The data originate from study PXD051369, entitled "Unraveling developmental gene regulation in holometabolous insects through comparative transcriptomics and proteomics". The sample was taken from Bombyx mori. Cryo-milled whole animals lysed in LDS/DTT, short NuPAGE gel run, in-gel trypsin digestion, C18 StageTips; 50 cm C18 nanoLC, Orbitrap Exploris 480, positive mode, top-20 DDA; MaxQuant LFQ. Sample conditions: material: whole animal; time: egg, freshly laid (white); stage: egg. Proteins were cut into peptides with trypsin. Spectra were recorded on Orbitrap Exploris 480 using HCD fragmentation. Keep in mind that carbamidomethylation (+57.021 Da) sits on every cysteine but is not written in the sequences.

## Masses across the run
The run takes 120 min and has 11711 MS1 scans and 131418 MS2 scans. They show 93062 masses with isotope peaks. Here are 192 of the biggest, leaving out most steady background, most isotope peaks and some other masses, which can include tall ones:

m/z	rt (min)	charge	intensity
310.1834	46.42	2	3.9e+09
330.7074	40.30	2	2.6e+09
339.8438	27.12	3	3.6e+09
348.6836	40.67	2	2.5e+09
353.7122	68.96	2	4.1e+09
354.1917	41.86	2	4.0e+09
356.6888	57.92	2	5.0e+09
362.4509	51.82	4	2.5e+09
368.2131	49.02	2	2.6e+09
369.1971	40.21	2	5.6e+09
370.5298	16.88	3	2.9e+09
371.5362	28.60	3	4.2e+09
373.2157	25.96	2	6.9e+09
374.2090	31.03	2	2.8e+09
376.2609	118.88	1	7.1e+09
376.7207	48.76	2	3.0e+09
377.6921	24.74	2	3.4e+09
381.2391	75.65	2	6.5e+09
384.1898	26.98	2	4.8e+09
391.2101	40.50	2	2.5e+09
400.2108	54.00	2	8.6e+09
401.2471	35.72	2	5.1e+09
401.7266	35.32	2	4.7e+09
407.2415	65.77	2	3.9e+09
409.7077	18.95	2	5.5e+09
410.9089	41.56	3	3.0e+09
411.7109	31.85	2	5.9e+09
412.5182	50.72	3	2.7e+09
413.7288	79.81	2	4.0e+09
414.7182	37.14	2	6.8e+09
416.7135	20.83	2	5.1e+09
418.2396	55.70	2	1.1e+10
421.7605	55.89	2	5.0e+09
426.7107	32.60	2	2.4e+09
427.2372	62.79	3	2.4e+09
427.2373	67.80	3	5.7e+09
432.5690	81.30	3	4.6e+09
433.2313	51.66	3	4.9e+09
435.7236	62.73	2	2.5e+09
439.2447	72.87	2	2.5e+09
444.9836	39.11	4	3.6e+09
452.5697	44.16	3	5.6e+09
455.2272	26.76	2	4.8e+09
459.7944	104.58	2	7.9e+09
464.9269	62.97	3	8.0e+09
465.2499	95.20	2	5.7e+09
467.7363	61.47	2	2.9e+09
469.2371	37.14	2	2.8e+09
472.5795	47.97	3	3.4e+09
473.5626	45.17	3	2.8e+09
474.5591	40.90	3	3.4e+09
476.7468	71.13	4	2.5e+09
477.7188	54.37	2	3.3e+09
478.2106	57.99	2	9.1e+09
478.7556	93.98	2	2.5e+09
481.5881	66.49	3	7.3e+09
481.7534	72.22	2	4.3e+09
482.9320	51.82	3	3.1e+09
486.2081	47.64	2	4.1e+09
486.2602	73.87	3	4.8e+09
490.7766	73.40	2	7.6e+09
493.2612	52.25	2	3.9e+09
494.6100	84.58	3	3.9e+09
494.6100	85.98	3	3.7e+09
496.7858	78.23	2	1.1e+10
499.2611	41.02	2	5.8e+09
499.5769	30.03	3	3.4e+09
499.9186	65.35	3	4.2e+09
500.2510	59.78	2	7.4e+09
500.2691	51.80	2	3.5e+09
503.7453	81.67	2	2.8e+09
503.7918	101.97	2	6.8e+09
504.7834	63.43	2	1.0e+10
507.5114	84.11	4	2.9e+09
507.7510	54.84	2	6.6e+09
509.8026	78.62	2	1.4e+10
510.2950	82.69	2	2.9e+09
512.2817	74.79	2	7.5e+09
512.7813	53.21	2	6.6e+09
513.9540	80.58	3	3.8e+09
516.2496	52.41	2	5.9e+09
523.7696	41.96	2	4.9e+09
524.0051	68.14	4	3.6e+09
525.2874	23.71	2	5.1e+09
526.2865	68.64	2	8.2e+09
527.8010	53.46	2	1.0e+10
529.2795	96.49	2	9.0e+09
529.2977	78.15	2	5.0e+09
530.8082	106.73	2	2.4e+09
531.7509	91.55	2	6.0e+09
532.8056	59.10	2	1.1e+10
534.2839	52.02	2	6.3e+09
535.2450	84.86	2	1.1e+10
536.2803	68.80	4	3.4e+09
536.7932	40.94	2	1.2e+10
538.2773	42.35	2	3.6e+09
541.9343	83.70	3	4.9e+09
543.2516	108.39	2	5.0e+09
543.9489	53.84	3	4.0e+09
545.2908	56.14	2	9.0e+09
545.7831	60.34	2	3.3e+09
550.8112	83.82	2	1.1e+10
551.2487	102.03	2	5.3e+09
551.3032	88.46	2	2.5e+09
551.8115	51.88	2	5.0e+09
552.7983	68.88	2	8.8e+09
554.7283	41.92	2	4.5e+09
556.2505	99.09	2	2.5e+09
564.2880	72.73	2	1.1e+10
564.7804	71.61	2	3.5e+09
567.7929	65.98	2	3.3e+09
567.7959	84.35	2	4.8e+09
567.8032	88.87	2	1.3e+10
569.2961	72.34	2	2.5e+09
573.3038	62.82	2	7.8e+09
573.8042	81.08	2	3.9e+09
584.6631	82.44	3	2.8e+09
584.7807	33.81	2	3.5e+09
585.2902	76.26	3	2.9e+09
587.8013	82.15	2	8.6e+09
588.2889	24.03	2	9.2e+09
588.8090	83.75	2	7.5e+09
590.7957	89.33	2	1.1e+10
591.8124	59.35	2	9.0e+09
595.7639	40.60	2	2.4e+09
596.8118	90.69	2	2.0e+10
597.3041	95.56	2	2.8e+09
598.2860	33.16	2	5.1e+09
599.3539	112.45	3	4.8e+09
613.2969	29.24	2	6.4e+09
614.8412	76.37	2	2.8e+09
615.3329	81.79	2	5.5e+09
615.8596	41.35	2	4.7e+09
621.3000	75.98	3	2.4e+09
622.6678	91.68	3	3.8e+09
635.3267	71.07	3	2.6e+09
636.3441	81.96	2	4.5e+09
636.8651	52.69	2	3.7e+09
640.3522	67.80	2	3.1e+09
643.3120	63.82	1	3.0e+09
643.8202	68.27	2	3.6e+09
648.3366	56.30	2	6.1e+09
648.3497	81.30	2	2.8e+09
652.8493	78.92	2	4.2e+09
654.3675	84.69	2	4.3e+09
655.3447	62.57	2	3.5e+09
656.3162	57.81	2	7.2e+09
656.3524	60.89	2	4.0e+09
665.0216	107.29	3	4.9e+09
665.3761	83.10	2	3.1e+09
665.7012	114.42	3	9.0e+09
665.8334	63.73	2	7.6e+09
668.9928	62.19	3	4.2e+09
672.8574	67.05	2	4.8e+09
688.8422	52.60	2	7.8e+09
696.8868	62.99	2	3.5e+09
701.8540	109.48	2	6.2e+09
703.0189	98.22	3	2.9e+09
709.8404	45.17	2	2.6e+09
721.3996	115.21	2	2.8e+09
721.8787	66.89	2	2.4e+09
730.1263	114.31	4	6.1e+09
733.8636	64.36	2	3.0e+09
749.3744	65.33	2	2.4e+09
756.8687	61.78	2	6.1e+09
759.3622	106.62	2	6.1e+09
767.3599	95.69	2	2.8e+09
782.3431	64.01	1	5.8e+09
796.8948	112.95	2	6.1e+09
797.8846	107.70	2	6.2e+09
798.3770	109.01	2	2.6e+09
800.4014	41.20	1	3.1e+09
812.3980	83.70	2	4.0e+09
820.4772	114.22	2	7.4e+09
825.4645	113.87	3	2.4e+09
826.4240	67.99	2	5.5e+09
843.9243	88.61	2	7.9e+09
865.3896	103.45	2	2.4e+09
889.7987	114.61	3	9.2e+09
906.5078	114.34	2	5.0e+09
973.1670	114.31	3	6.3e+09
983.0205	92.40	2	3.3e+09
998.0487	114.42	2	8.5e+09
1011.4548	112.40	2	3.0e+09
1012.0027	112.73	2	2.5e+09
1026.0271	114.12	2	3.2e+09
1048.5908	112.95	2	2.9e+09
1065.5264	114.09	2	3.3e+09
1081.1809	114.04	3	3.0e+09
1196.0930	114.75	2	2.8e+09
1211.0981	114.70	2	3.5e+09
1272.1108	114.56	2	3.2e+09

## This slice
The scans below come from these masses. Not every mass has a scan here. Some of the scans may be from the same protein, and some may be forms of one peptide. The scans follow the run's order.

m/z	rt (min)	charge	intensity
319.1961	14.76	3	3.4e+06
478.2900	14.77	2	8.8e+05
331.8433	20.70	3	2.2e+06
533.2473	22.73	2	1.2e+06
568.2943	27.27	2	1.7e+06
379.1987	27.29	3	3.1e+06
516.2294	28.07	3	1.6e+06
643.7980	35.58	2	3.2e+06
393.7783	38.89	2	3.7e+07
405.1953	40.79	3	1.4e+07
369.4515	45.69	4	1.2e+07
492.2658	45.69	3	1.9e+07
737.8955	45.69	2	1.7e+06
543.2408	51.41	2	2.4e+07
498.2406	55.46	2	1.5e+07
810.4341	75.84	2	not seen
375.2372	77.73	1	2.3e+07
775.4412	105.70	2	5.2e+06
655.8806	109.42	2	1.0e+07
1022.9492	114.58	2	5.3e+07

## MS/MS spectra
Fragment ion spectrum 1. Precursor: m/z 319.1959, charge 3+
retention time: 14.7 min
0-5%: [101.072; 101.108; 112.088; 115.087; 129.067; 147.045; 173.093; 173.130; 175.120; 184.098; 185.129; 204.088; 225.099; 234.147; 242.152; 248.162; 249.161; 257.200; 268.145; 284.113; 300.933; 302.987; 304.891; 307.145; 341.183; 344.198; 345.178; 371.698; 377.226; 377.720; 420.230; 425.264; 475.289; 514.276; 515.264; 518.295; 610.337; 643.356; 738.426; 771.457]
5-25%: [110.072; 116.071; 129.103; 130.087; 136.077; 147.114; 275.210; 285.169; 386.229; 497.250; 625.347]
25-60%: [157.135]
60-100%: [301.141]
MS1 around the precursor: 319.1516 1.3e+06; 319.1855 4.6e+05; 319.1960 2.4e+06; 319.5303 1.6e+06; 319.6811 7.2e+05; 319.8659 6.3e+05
Interpreted peaks: y1 at 147.114, y2 at 275.210, y7 at 771.457, y7++ at 386.229, b2 at 185.129, b3 at 242.152, y1-H2O at 129.103, y1-NH3 at 130.087, y2-H2O at 257.200, y7-H2O++ at 377.226, y7-NH3++ at 377.720, a2 at 157.135, internal-GAR at 285.169, internal-PDK at 341.183, K immonium at 101.108, R-NH3 immonium at 112.088
Candidate peptides:
- AIGARPDKK - 95%
Protein: Large ribosomal subunit protein eL6 (A0A8R2C754)

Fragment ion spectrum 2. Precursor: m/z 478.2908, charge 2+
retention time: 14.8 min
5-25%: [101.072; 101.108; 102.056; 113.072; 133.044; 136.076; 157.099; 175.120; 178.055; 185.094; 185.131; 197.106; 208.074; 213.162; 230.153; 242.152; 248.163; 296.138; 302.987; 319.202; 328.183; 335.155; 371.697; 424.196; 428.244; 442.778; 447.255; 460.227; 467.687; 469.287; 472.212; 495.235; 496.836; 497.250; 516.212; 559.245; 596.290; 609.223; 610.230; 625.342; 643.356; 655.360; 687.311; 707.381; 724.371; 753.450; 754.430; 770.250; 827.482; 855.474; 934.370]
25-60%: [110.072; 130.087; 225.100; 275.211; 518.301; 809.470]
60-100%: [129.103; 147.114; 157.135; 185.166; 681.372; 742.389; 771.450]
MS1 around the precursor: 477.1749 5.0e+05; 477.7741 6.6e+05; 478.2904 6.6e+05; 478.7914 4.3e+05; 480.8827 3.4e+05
The same neutral mass as scan 1, in a different charge state and at about the same time. Shared peaks include scan 1's b2, b3, y1, y2 and y7.
Interpreted peaks: y1 at 147.114, y2 at 275.211, y7 at 771.450, y8++ at 442.778, b2 at 185.131, b3 at 242.152, b5 at 469.287, b7 at 681.372, b8 at 809.470, y1-H2O at 129.103, y1-NH3 at 130.087, y7-H2O at 753.450, y7-NH3 at 754.430, a2 at 157.135, K immonium at 101.108
Candidate peptides:
- AIGARPDKK - 98%
Protein: Large ribosomal subunit protein eL6 (A0A8R2C754)

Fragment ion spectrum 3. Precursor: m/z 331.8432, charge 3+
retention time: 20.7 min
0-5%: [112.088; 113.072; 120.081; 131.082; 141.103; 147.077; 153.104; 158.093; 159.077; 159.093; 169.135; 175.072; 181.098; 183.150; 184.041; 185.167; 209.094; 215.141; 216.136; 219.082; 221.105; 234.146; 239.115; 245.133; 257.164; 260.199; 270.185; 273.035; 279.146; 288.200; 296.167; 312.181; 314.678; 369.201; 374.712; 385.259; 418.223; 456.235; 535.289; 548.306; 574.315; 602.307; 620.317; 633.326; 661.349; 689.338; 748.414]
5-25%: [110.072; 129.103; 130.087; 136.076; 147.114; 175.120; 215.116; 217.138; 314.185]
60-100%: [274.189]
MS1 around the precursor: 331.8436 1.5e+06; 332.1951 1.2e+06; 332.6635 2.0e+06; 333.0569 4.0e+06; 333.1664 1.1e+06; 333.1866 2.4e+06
Interpreted peaks: y1 at 147.114, y2 at 234.146, y7 at 748.414, y7++ at 374.712, y8++ at 418.223, b2 at 159.077, y1-H2O at 129.103, y1-NH3 at 130.087, y2-H2O at 216.136, a2 at 131.082, R-NH3 immonium at 112.088, F immonium at 120.081
Candidate peptides:
- ASSGGRPFSK - 90%
Protein: Large ribosomal subunit protein eL6 (A0A8R2C754)

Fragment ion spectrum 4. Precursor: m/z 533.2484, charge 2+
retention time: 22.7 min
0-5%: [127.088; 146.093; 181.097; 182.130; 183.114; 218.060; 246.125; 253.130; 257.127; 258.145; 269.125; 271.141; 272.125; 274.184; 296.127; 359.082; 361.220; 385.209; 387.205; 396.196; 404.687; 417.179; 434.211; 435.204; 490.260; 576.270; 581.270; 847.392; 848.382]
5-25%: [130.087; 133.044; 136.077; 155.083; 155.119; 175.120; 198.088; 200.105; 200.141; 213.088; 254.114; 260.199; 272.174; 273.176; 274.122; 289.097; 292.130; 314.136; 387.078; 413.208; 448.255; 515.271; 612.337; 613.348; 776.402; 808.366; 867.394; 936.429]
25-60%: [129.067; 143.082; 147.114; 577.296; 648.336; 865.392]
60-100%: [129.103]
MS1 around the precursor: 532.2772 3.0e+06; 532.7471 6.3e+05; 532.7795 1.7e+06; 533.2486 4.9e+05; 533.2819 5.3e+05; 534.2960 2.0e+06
Interpreted peaks: y1 at 175.120, y3 at 361.220, y4 at 448.255, y5 at 577.296, y6 at 648.336, y7 at 808.366, y7++ at 404.687, y8 at 865.392, y9 at 936.429, b2 at 129.067, b3 at 200.105, b4 at 257.127, internal-AGC at 289.097, C(cam) immonium at 133.044
Candidate peptides:
- GAAGCAESSVR selected as M+1 - 99%
Protein: Nuclear pore complex protein Nup98-Nup96 (A0A8R2LZA8)

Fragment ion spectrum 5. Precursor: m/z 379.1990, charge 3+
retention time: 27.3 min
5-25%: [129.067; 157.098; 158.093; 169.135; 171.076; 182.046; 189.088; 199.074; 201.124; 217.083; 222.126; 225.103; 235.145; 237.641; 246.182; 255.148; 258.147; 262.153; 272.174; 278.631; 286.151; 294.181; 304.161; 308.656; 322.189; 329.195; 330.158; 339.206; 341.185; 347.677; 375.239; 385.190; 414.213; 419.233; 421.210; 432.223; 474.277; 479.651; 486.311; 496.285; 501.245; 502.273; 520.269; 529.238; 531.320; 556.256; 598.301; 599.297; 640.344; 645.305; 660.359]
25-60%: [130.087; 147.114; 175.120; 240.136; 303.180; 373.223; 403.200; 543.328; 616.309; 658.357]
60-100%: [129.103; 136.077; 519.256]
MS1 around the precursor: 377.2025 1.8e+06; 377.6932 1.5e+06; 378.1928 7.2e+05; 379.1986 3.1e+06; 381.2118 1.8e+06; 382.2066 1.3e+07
Interpreted peaks: y1 at 175.120, y2 at 303.180, y3 at 432.223, y4 at 519.256, y5 at 616.309, y5++ at 308.656, b2 at 258.147, b3 at 421.210, y1-NH3 at 158.093, y2-NH3 at 286.151, y3-H2O at 414.213, y4-H2O at 501.245, y5-H2O at 598.301, b2-H2O at 240.136, b3-H2O at 403.200, b4-H2O at 502.273, internal-SE-CO at 189.088, internal-SE-H2O at 199.074, internal-SE at 217.083, Y immonium at 136.077
Candidate peptides:
- EKYVPSEQR - 99%
Protein: Large ribosomal subunit protein eL6 (A0A8R2C754)

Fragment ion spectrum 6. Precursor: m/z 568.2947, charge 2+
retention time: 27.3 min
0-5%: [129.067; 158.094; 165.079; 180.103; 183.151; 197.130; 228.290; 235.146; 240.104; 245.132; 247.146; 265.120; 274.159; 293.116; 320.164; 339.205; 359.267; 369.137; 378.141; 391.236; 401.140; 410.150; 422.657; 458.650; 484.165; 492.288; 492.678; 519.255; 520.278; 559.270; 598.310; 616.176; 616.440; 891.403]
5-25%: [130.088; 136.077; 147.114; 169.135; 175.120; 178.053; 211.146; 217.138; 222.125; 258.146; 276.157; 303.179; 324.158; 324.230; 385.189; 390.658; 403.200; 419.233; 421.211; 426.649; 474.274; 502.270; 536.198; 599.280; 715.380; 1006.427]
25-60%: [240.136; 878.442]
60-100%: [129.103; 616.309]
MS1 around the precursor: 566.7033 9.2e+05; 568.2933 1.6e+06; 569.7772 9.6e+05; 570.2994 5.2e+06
Same neutral mass as scan 5, in a different charge state and at about the same time. Recurring here: that scan's b2, b3, y1, y2, y4 and y5.
Interpreted peaks: y1 at 175.120, y2 at 303.179, y4 at 519.255, y5 at 616.309, y6 at 715.380, y7 at 878.442, b2 at 258.146, b3 at 421.211, b4 at 520.278, y1-NH3 at 158.094, y5-NH3 at 599.280, b2-H2O at 240.136, b3-H2O at 403.200, b4-H2O at 502.270, a4 at 492.288, internal-VP-CO at 169.135, internal-VP at 197.130, internal-KYV at 391.236, Y immonium at 136.077
Candidate peptides:
- EKYVPSEQR - 99%
Protein: Large ribosomal subunit protein eL6 (A0A8R2C754)

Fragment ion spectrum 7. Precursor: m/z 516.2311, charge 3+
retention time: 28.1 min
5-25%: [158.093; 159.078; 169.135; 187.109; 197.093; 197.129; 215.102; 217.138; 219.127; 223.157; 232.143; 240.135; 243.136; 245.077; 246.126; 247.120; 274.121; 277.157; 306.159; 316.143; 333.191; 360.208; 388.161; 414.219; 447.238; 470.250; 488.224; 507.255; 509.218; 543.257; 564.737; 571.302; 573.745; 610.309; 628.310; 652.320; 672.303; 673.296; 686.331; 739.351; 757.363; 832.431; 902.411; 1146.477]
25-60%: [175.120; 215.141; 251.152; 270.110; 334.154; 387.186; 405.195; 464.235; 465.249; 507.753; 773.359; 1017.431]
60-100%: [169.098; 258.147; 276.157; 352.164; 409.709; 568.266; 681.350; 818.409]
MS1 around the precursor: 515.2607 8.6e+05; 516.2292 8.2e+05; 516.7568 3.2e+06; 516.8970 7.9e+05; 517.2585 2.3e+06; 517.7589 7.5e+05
Interpreted peaks: y1 at 175.120, y3 at 333.191, y4 at 470.250, y5 at 571.302, y6 at 686.331, y7 at 773.359, y7++ at 387.186, y8 at 902.411, y9 at 1017.431, y9++ at 509.218, y10 at 1146.477, y10++ at 573.745, b2 at 159.078, y1-NH3 at 158.093, y10-H2O++ at 564.737, b3-H2O at 270.110
Candidate peptides:
- GTELEDESDTHSAR - 90%
Protein: Nuclear pore complex protein Nup98-Nup96 (A0A8R2LZA8)

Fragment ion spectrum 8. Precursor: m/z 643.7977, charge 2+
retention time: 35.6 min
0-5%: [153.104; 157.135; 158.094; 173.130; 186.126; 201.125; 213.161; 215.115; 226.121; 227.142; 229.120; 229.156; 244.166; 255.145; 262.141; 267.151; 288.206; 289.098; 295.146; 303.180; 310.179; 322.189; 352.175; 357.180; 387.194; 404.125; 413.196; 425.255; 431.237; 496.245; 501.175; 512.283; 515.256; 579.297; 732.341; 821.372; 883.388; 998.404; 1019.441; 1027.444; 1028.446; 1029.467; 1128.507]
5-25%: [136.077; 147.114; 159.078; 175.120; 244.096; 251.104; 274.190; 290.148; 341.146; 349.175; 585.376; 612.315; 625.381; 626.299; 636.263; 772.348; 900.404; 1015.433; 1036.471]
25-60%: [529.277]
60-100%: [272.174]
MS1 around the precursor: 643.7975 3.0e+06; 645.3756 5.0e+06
Interpreted peaks: y1 at 175.120, y2 at 272.174, y5 at 612.315, y6 at 772.348, y9 at 1128.507, b2 at 159.078, b4 at 387.194, b5 at 515.256, b8 at 900.404, b9 at 1015.433, y1-NH3 at 158.094, y2-NH3 at 255.145, y7-NH3 at 883.388, b9-NH3 at 998.404, a3 at 244.166, internal-ID-CO at 201.125, internal-PQ at 226.121, internal-ID at 229.120, internal-DQ at 244.096, internal-QC at 289.098, internal-PQD at 341.146, internal-IDQ at 357.180, internal-DQC at 404.125
Candidate peptides:
- SAIDQCPQDPR - 99%
Protein: Uncharacterized protein (A0A8R1WMT0)

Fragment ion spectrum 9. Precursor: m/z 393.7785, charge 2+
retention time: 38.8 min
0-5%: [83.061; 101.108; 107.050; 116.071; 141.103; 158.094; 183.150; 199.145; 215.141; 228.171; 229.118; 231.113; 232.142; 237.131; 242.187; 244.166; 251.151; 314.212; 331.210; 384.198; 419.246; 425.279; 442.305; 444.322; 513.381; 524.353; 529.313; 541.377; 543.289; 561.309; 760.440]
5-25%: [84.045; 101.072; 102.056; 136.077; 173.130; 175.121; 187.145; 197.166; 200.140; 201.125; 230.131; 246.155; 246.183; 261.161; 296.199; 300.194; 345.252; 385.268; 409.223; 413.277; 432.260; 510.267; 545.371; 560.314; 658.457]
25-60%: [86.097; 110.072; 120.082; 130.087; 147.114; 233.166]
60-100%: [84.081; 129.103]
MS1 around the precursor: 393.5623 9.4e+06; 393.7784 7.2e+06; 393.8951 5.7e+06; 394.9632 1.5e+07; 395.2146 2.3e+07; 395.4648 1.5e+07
Interpreted peaks: y1 at 147.114, y2 at 246.183, y3 at 345.252, y4 at 444.322, y5 at 545.371, y6 at 658.457, b2 at 242.187, b4 at 442.305, b5 at 541.377, y1-H2O at 129.103, y1-NH3 at 130.087, y2-H2O at 228.171, b4-NH3 at 425.279, b5-NH3 at 524.353, a1 at 101.108, a5 at 513.381, precursor-NH3++ at 385.268, internal-LTV-H2O at 296.199, internal-TVV at 300.194, internal-LTV at 314.212, internal-LTVV at 413.277, K-NH3 immonium at 84.081, L/I immonium at 86.097
Candidate peptides:
- KLTVVVK - 99%
Protein: Large ribosomal subunit protein eL6 (A0A8R2C754)

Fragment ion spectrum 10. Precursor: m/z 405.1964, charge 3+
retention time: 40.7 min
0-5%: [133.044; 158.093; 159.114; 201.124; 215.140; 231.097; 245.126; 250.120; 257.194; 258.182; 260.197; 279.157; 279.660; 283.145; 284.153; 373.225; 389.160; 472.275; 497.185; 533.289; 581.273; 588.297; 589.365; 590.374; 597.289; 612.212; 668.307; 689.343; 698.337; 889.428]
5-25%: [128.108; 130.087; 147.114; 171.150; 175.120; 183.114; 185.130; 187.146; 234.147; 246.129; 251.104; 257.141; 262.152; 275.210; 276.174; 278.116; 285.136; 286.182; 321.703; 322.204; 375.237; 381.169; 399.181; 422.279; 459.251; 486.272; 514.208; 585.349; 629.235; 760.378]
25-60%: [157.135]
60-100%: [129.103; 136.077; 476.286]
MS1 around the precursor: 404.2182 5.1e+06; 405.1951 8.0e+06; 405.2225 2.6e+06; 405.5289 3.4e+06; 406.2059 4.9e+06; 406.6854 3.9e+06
Interpreted peaks: y1 at 147.114, y2 at 275.210, y3 at 422.279, y4 at 585.349, b2 at 285.136, b3 at 399.181, b4 at 514.208, b5 at 629.235, y1-H2O at 129.103, y1-NH3 at 130.087, y2-NH3 at 258.182, b3-H2O at 381.169, b4-NH3 at 497.185, b5-NH3 at 612.212, a2 at 257.141, Y immonium at 136.077
Candidate peptides:
- HFNDDYFKK - 99%
Protein: Large ribosomal subunit protein eL6 (A0A8R2C754)

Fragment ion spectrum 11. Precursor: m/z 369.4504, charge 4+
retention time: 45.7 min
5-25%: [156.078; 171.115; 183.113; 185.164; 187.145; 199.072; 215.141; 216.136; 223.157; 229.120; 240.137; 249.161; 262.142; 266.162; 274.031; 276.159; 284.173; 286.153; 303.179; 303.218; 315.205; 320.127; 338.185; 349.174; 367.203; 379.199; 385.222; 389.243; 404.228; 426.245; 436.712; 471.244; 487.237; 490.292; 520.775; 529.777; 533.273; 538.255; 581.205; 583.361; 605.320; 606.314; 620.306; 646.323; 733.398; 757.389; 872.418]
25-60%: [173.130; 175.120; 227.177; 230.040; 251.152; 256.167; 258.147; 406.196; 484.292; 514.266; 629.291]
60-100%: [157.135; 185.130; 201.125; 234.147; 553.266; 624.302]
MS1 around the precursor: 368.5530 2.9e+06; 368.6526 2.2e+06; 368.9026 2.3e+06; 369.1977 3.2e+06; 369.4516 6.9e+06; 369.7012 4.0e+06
Interpreted peaks: y2 at 276.159, y3 at 389.243, y4 at 490.292, y5 at 605.320, b2 at 229.120, y2-H2O at 258.147, a2 at 201.125
Candidate peptides:
- LDLREDKDTIEK - 90%
Protein: Ras-related protein Rac1 (A0A8R1WRD4)
Apparently also in the isolation window: IAFGDSK (2+), giving b2 at 185.130, y2 at 234.147, y3 at 349.174, y4 at 406.196, y5 at 553.266, y6 at 624.302

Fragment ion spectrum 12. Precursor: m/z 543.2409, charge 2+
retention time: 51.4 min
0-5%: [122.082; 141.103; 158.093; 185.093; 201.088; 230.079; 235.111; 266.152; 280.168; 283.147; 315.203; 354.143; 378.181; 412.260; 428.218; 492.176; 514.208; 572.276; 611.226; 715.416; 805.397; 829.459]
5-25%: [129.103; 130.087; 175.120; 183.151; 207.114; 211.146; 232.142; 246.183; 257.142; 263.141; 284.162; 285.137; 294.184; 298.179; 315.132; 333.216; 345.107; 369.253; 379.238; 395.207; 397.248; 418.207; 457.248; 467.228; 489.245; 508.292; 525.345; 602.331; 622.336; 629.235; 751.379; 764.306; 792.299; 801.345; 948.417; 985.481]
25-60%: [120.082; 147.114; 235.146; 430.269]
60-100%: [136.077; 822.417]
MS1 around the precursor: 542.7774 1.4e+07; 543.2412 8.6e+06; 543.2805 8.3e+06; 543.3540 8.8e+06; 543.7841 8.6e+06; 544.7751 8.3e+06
Compared with scan 10, this peptide measures about 128.10 Da lighter. The peaks in common include that scan's b2, b4, b5 and y1. Shifted by that mass: that scan's y3 to 294.184 (y2 here), y4 to 457.248 (y3 here).
Interpreted peaks: y1 at 147.114, y2 at 294.184, y3 at 457.248, y4 at 572.276, y6 at 801.345, y7 at 948.417, b2 at 285.137, b4 at 514.208, b5 at 629.235, b6 at 792.299, y1-H2O at 129.103, y1-NH3 at 130.087, b5-H2O at 611.226, a2 at 257.142, a6 at 764.306, internal-NDD at 345.107, internal-FNDD at 492.176, F immonium at 120.082, Y immonium at 136.077
Candidate peptides:
- HFNDDYFK - 99%
Protein: Large ribosomal subunit protein eL6 (A0A8R2C754)
Apparently also in the isolation window: VYAENIYGR (2+), giving y1 at 175.120, y2 at 232.142, b2 at 263.141, y3 at 395.207, y4 at 508.292, y5 at 622.336, y6 at 751.379, y7 at 822.417, y8 at 985.481

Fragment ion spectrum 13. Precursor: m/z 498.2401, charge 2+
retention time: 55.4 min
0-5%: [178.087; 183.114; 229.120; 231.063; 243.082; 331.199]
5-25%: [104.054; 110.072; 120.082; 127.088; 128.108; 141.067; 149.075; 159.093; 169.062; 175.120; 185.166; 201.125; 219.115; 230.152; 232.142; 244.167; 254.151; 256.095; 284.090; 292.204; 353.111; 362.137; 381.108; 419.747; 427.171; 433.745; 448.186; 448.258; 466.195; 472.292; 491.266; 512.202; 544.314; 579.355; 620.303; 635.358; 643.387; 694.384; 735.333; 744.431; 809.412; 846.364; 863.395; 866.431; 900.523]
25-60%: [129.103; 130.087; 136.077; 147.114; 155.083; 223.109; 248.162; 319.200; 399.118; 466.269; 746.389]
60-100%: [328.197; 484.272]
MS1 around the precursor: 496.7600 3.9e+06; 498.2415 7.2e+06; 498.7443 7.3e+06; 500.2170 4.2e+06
Interpreted peaks: y1 at 147.114, y2 at 248.162, y3 at 319.200, y4 at 466.269, y5 at 579.355, y6 at 694.384, y7 at 809.412, y8 at 866.431, y1-H2O at 129.103, y1-NH3 at 130.087, y2-H2O at 230.152, y4-H2O at 448.258, b2-H2O at 169.062, b3-H2O at 284.090, b4-H2O at 399.118, b5-H2O at 512.202, F immonium at 120.082
Candidate peptides:
- EGDDIFATK - 99%
Protein: Large ribosomal subunit protein eL6 (A0A8R2C754)

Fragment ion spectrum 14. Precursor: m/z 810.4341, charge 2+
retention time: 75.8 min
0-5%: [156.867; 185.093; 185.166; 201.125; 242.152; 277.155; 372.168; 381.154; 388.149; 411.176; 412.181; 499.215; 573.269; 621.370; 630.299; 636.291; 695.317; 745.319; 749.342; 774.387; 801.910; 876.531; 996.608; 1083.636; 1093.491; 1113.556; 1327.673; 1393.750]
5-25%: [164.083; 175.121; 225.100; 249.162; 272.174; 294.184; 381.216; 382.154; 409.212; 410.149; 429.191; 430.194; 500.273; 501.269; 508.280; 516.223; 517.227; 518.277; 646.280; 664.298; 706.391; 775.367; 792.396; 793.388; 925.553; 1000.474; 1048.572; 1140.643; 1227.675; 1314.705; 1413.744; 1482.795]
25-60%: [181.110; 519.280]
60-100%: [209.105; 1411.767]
Interpreted peaks: y1 at 175.121, y8 at 925.553, y10 at 1083.636, y11 at 1140.643, y12 at 1227.675, y13 at 1314.705, y14 at 1411.767, y14++ at 706.391, y15 at 1482.795, b2 at 209.105, b8 at 695.317, y14-H2O at 1393.750, a2 at 181.110, precursor-NH3++ at 801.910, internal-PS at 185.093, internal-LQ at 242.152
Candidate peptides:
- HAPSSGSAPGLQLLER - 99%
Protein: Nuclear pore complex protein Nup98-Nup96 (A0A8R2LZA8)

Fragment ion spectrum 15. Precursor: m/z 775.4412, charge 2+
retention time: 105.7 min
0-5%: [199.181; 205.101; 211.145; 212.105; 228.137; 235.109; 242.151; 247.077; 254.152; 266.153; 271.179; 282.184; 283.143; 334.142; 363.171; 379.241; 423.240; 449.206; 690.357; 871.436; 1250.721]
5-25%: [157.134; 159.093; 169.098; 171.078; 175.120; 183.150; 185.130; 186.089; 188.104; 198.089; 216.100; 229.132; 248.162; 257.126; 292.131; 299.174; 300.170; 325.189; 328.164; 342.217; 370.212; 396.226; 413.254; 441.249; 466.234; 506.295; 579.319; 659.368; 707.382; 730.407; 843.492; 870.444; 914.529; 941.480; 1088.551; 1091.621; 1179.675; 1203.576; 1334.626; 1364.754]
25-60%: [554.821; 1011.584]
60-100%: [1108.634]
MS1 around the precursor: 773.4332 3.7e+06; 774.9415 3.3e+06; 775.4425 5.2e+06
Interpreted peaks: y1 at 175.120, y6 at 659.368, y7 at 730.407, y8 at 843.492, y9 at 914.529, y10 at 1011.584, y10++ at 506.295, y11 at 1108.634, y11++ at 554.821, y12 at 1179.675, y13 at 1250.721, y15 at 1364.754, b2 at 185.130, b3 at 242.151, b4 at 299.174, b5 at 370.212, b6 at 441.249, y2-NH3 at 271.179, b6-H2O at 423.240, a2 at 157.134, a5 at 342.217, a6 at 413.254, internal-AP at 169.098, internal-GGA at 186.089, internal-LGG at 228.137, internal-GGAA at 257.126, internal-APP at 266.153, internal-PAL at 282.184, internal-WL at 300.170, W immonium at 159.093
Candidate peptides:
- ALGGAAPPALAGAGWLR selected as M+1 - 99%
Protein: Nuclear pore complex protein Nup98-Nup96 (A0A8R2LZA8)

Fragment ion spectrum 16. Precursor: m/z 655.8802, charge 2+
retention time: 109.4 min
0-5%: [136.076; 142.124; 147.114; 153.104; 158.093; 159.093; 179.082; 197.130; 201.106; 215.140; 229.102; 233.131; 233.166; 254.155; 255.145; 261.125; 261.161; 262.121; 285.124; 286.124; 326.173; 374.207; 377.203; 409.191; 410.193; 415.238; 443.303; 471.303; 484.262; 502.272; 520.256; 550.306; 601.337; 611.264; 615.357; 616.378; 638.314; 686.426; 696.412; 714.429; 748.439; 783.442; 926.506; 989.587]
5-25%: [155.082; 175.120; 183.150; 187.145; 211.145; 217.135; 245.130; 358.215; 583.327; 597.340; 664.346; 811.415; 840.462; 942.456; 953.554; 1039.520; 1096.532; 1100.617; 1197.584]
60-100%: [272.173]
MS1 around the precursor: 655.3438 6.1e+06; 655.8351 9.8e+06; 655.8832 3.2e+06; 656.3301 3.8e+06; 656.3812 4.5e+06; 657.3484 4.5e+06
Interpreted peaks: y1 at 175.120, y2 at 272.173, y5 at 597.340, y6 at 696.412, y7 at 783.442, y8 at 840.462, y9 at 953.554, y10 at 1100.617, b2 at 211.145, b3 at 358.215, b4 at 471.303, b6 at 615.357, b7 at 714.429, y1-NH3 at 158.093, y2-NH3 at 255.145, a2 at 183.150, a4 at 443.303, a7 at 686.426, internal-VP at 197.130, internal-PF-CO at 217.135, internal-FL-CO at 233.166, internal-PF at 245.130, internal-FL at 261.161, internal-PID at 326.173, internal-PFLG at 415.238, internal-PFLGS at 502.272, internal-PFLGSV at 601.337
Candidate peptides:
- IPFLGSVPIDPR - 99%
Protein: Cytosolic Fe-S cluster assembly factor NUBP2 homolog (A0A8R1WP51)
Apparently also in the isolation window: ITGPMFNFLDR (2+), giving b2 at 215.140, y4 at 550.306, y5 at 664.346, y6 at 811.415, y7 at 942.456, y9 at 1096.532, y10 at 1197.584

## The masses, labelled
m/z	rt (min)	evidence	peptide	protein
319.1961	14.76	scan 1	AIGARPDKK	Large ribosomal subunit protein eL6 (A0A8R2C754)
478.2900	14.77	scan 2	AIGARPDKK	Large ribosomal subunit protein eL6 (A0A8R2C754)
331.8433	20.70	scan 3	ASSGGRPFSK	Large ribosomal subunit protein eL6 (A0A8R2C754)
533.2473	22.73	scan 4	GAAGCAESSVR selected as M+1	Nuclear pore complex protein Nup98-Nup96 (A0A8R2LZA8)
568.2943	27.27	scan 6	EKYVPSEQR	Large ribosomal subunit protein eL6 (A0A8R2C754)
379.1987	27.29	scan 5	EKYVPSEQR	Large ribosomal subunit protein eL6 (A0A8R2C754)
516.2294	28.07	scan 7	GTELEDESDTHSAR	Nuclear pore complex protein Nup98-Nup96 (A0A8R2LZA8)
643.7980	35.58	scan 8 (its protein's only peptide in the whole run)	SAIDQCPQDPR	Uncharacterized protein (A0A8R1WMT0) (rests on one peptide)
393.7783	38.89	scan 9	KLTVVVK	Large ribosomal subunit protein eL6 (A0A8R2C754)
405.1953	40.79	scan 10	HFNDDYFKK	Large ribosomal subunit protein eL6 (A0A8R2C754)
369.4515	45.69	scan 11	LDLREDKDTIEK	Ras-related protein Rac1 (A0A8R1WRD4)
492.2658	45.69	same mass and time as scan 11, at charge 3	LDLREDKDTIEK	Ras-related protein Rac1 (A0A8R1WRD4)
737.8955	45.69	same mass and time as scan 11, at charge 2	LDLREDKDTIEK	Ras-related protein Rac1 (A0A8R1WRD4)
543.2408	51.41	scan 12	HFNDDYFK	Large ribosomal subunit protein eL6 (A0A8R2C754)
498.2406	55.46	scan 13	EGDDIFATK	Large ribosomal subunit protein eL6 (A0A8R2C754)
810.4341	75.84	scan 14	HAPSSGSAPGLQLLER	Nuclear pore complex protein Nup98-Nup96 (A0A8R2LZA8)
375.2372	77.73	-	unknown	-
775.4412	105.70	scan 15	ALGGAAPPALAGAGWLR selected as M+1	Nuclear pore complex protein Nup98-Nup96 (A0A8R2LZA8)
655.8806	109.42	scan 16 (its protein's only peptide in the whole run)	IPFLGSVPIDPR	Cytosolic Fe-S cluster assembly factor NUBP2 homolog (A0A8R1WP51) (rests on one peptide)
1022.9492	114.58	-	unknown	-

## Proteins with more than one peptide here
- Scans 1, 2, 3, 5, 6, 9, 10, 12 and 13: 7 peptides of Large ribosomal subunit protein eL6 (A0A8R2C754). These scans cover residues 68-74, 104-113, 189-197, 210-218, 220-228 and 242-250 of its 273 residues.
- Scans 4, 7, 14 and 15: 4 peptides of Nuclear pore complex protein Nup98-Nup96 (A0A8R2LZA8). These scans cover residues 741-751, 1357-1370, 1438-1454 and 1611-1626 of its 1823 residues.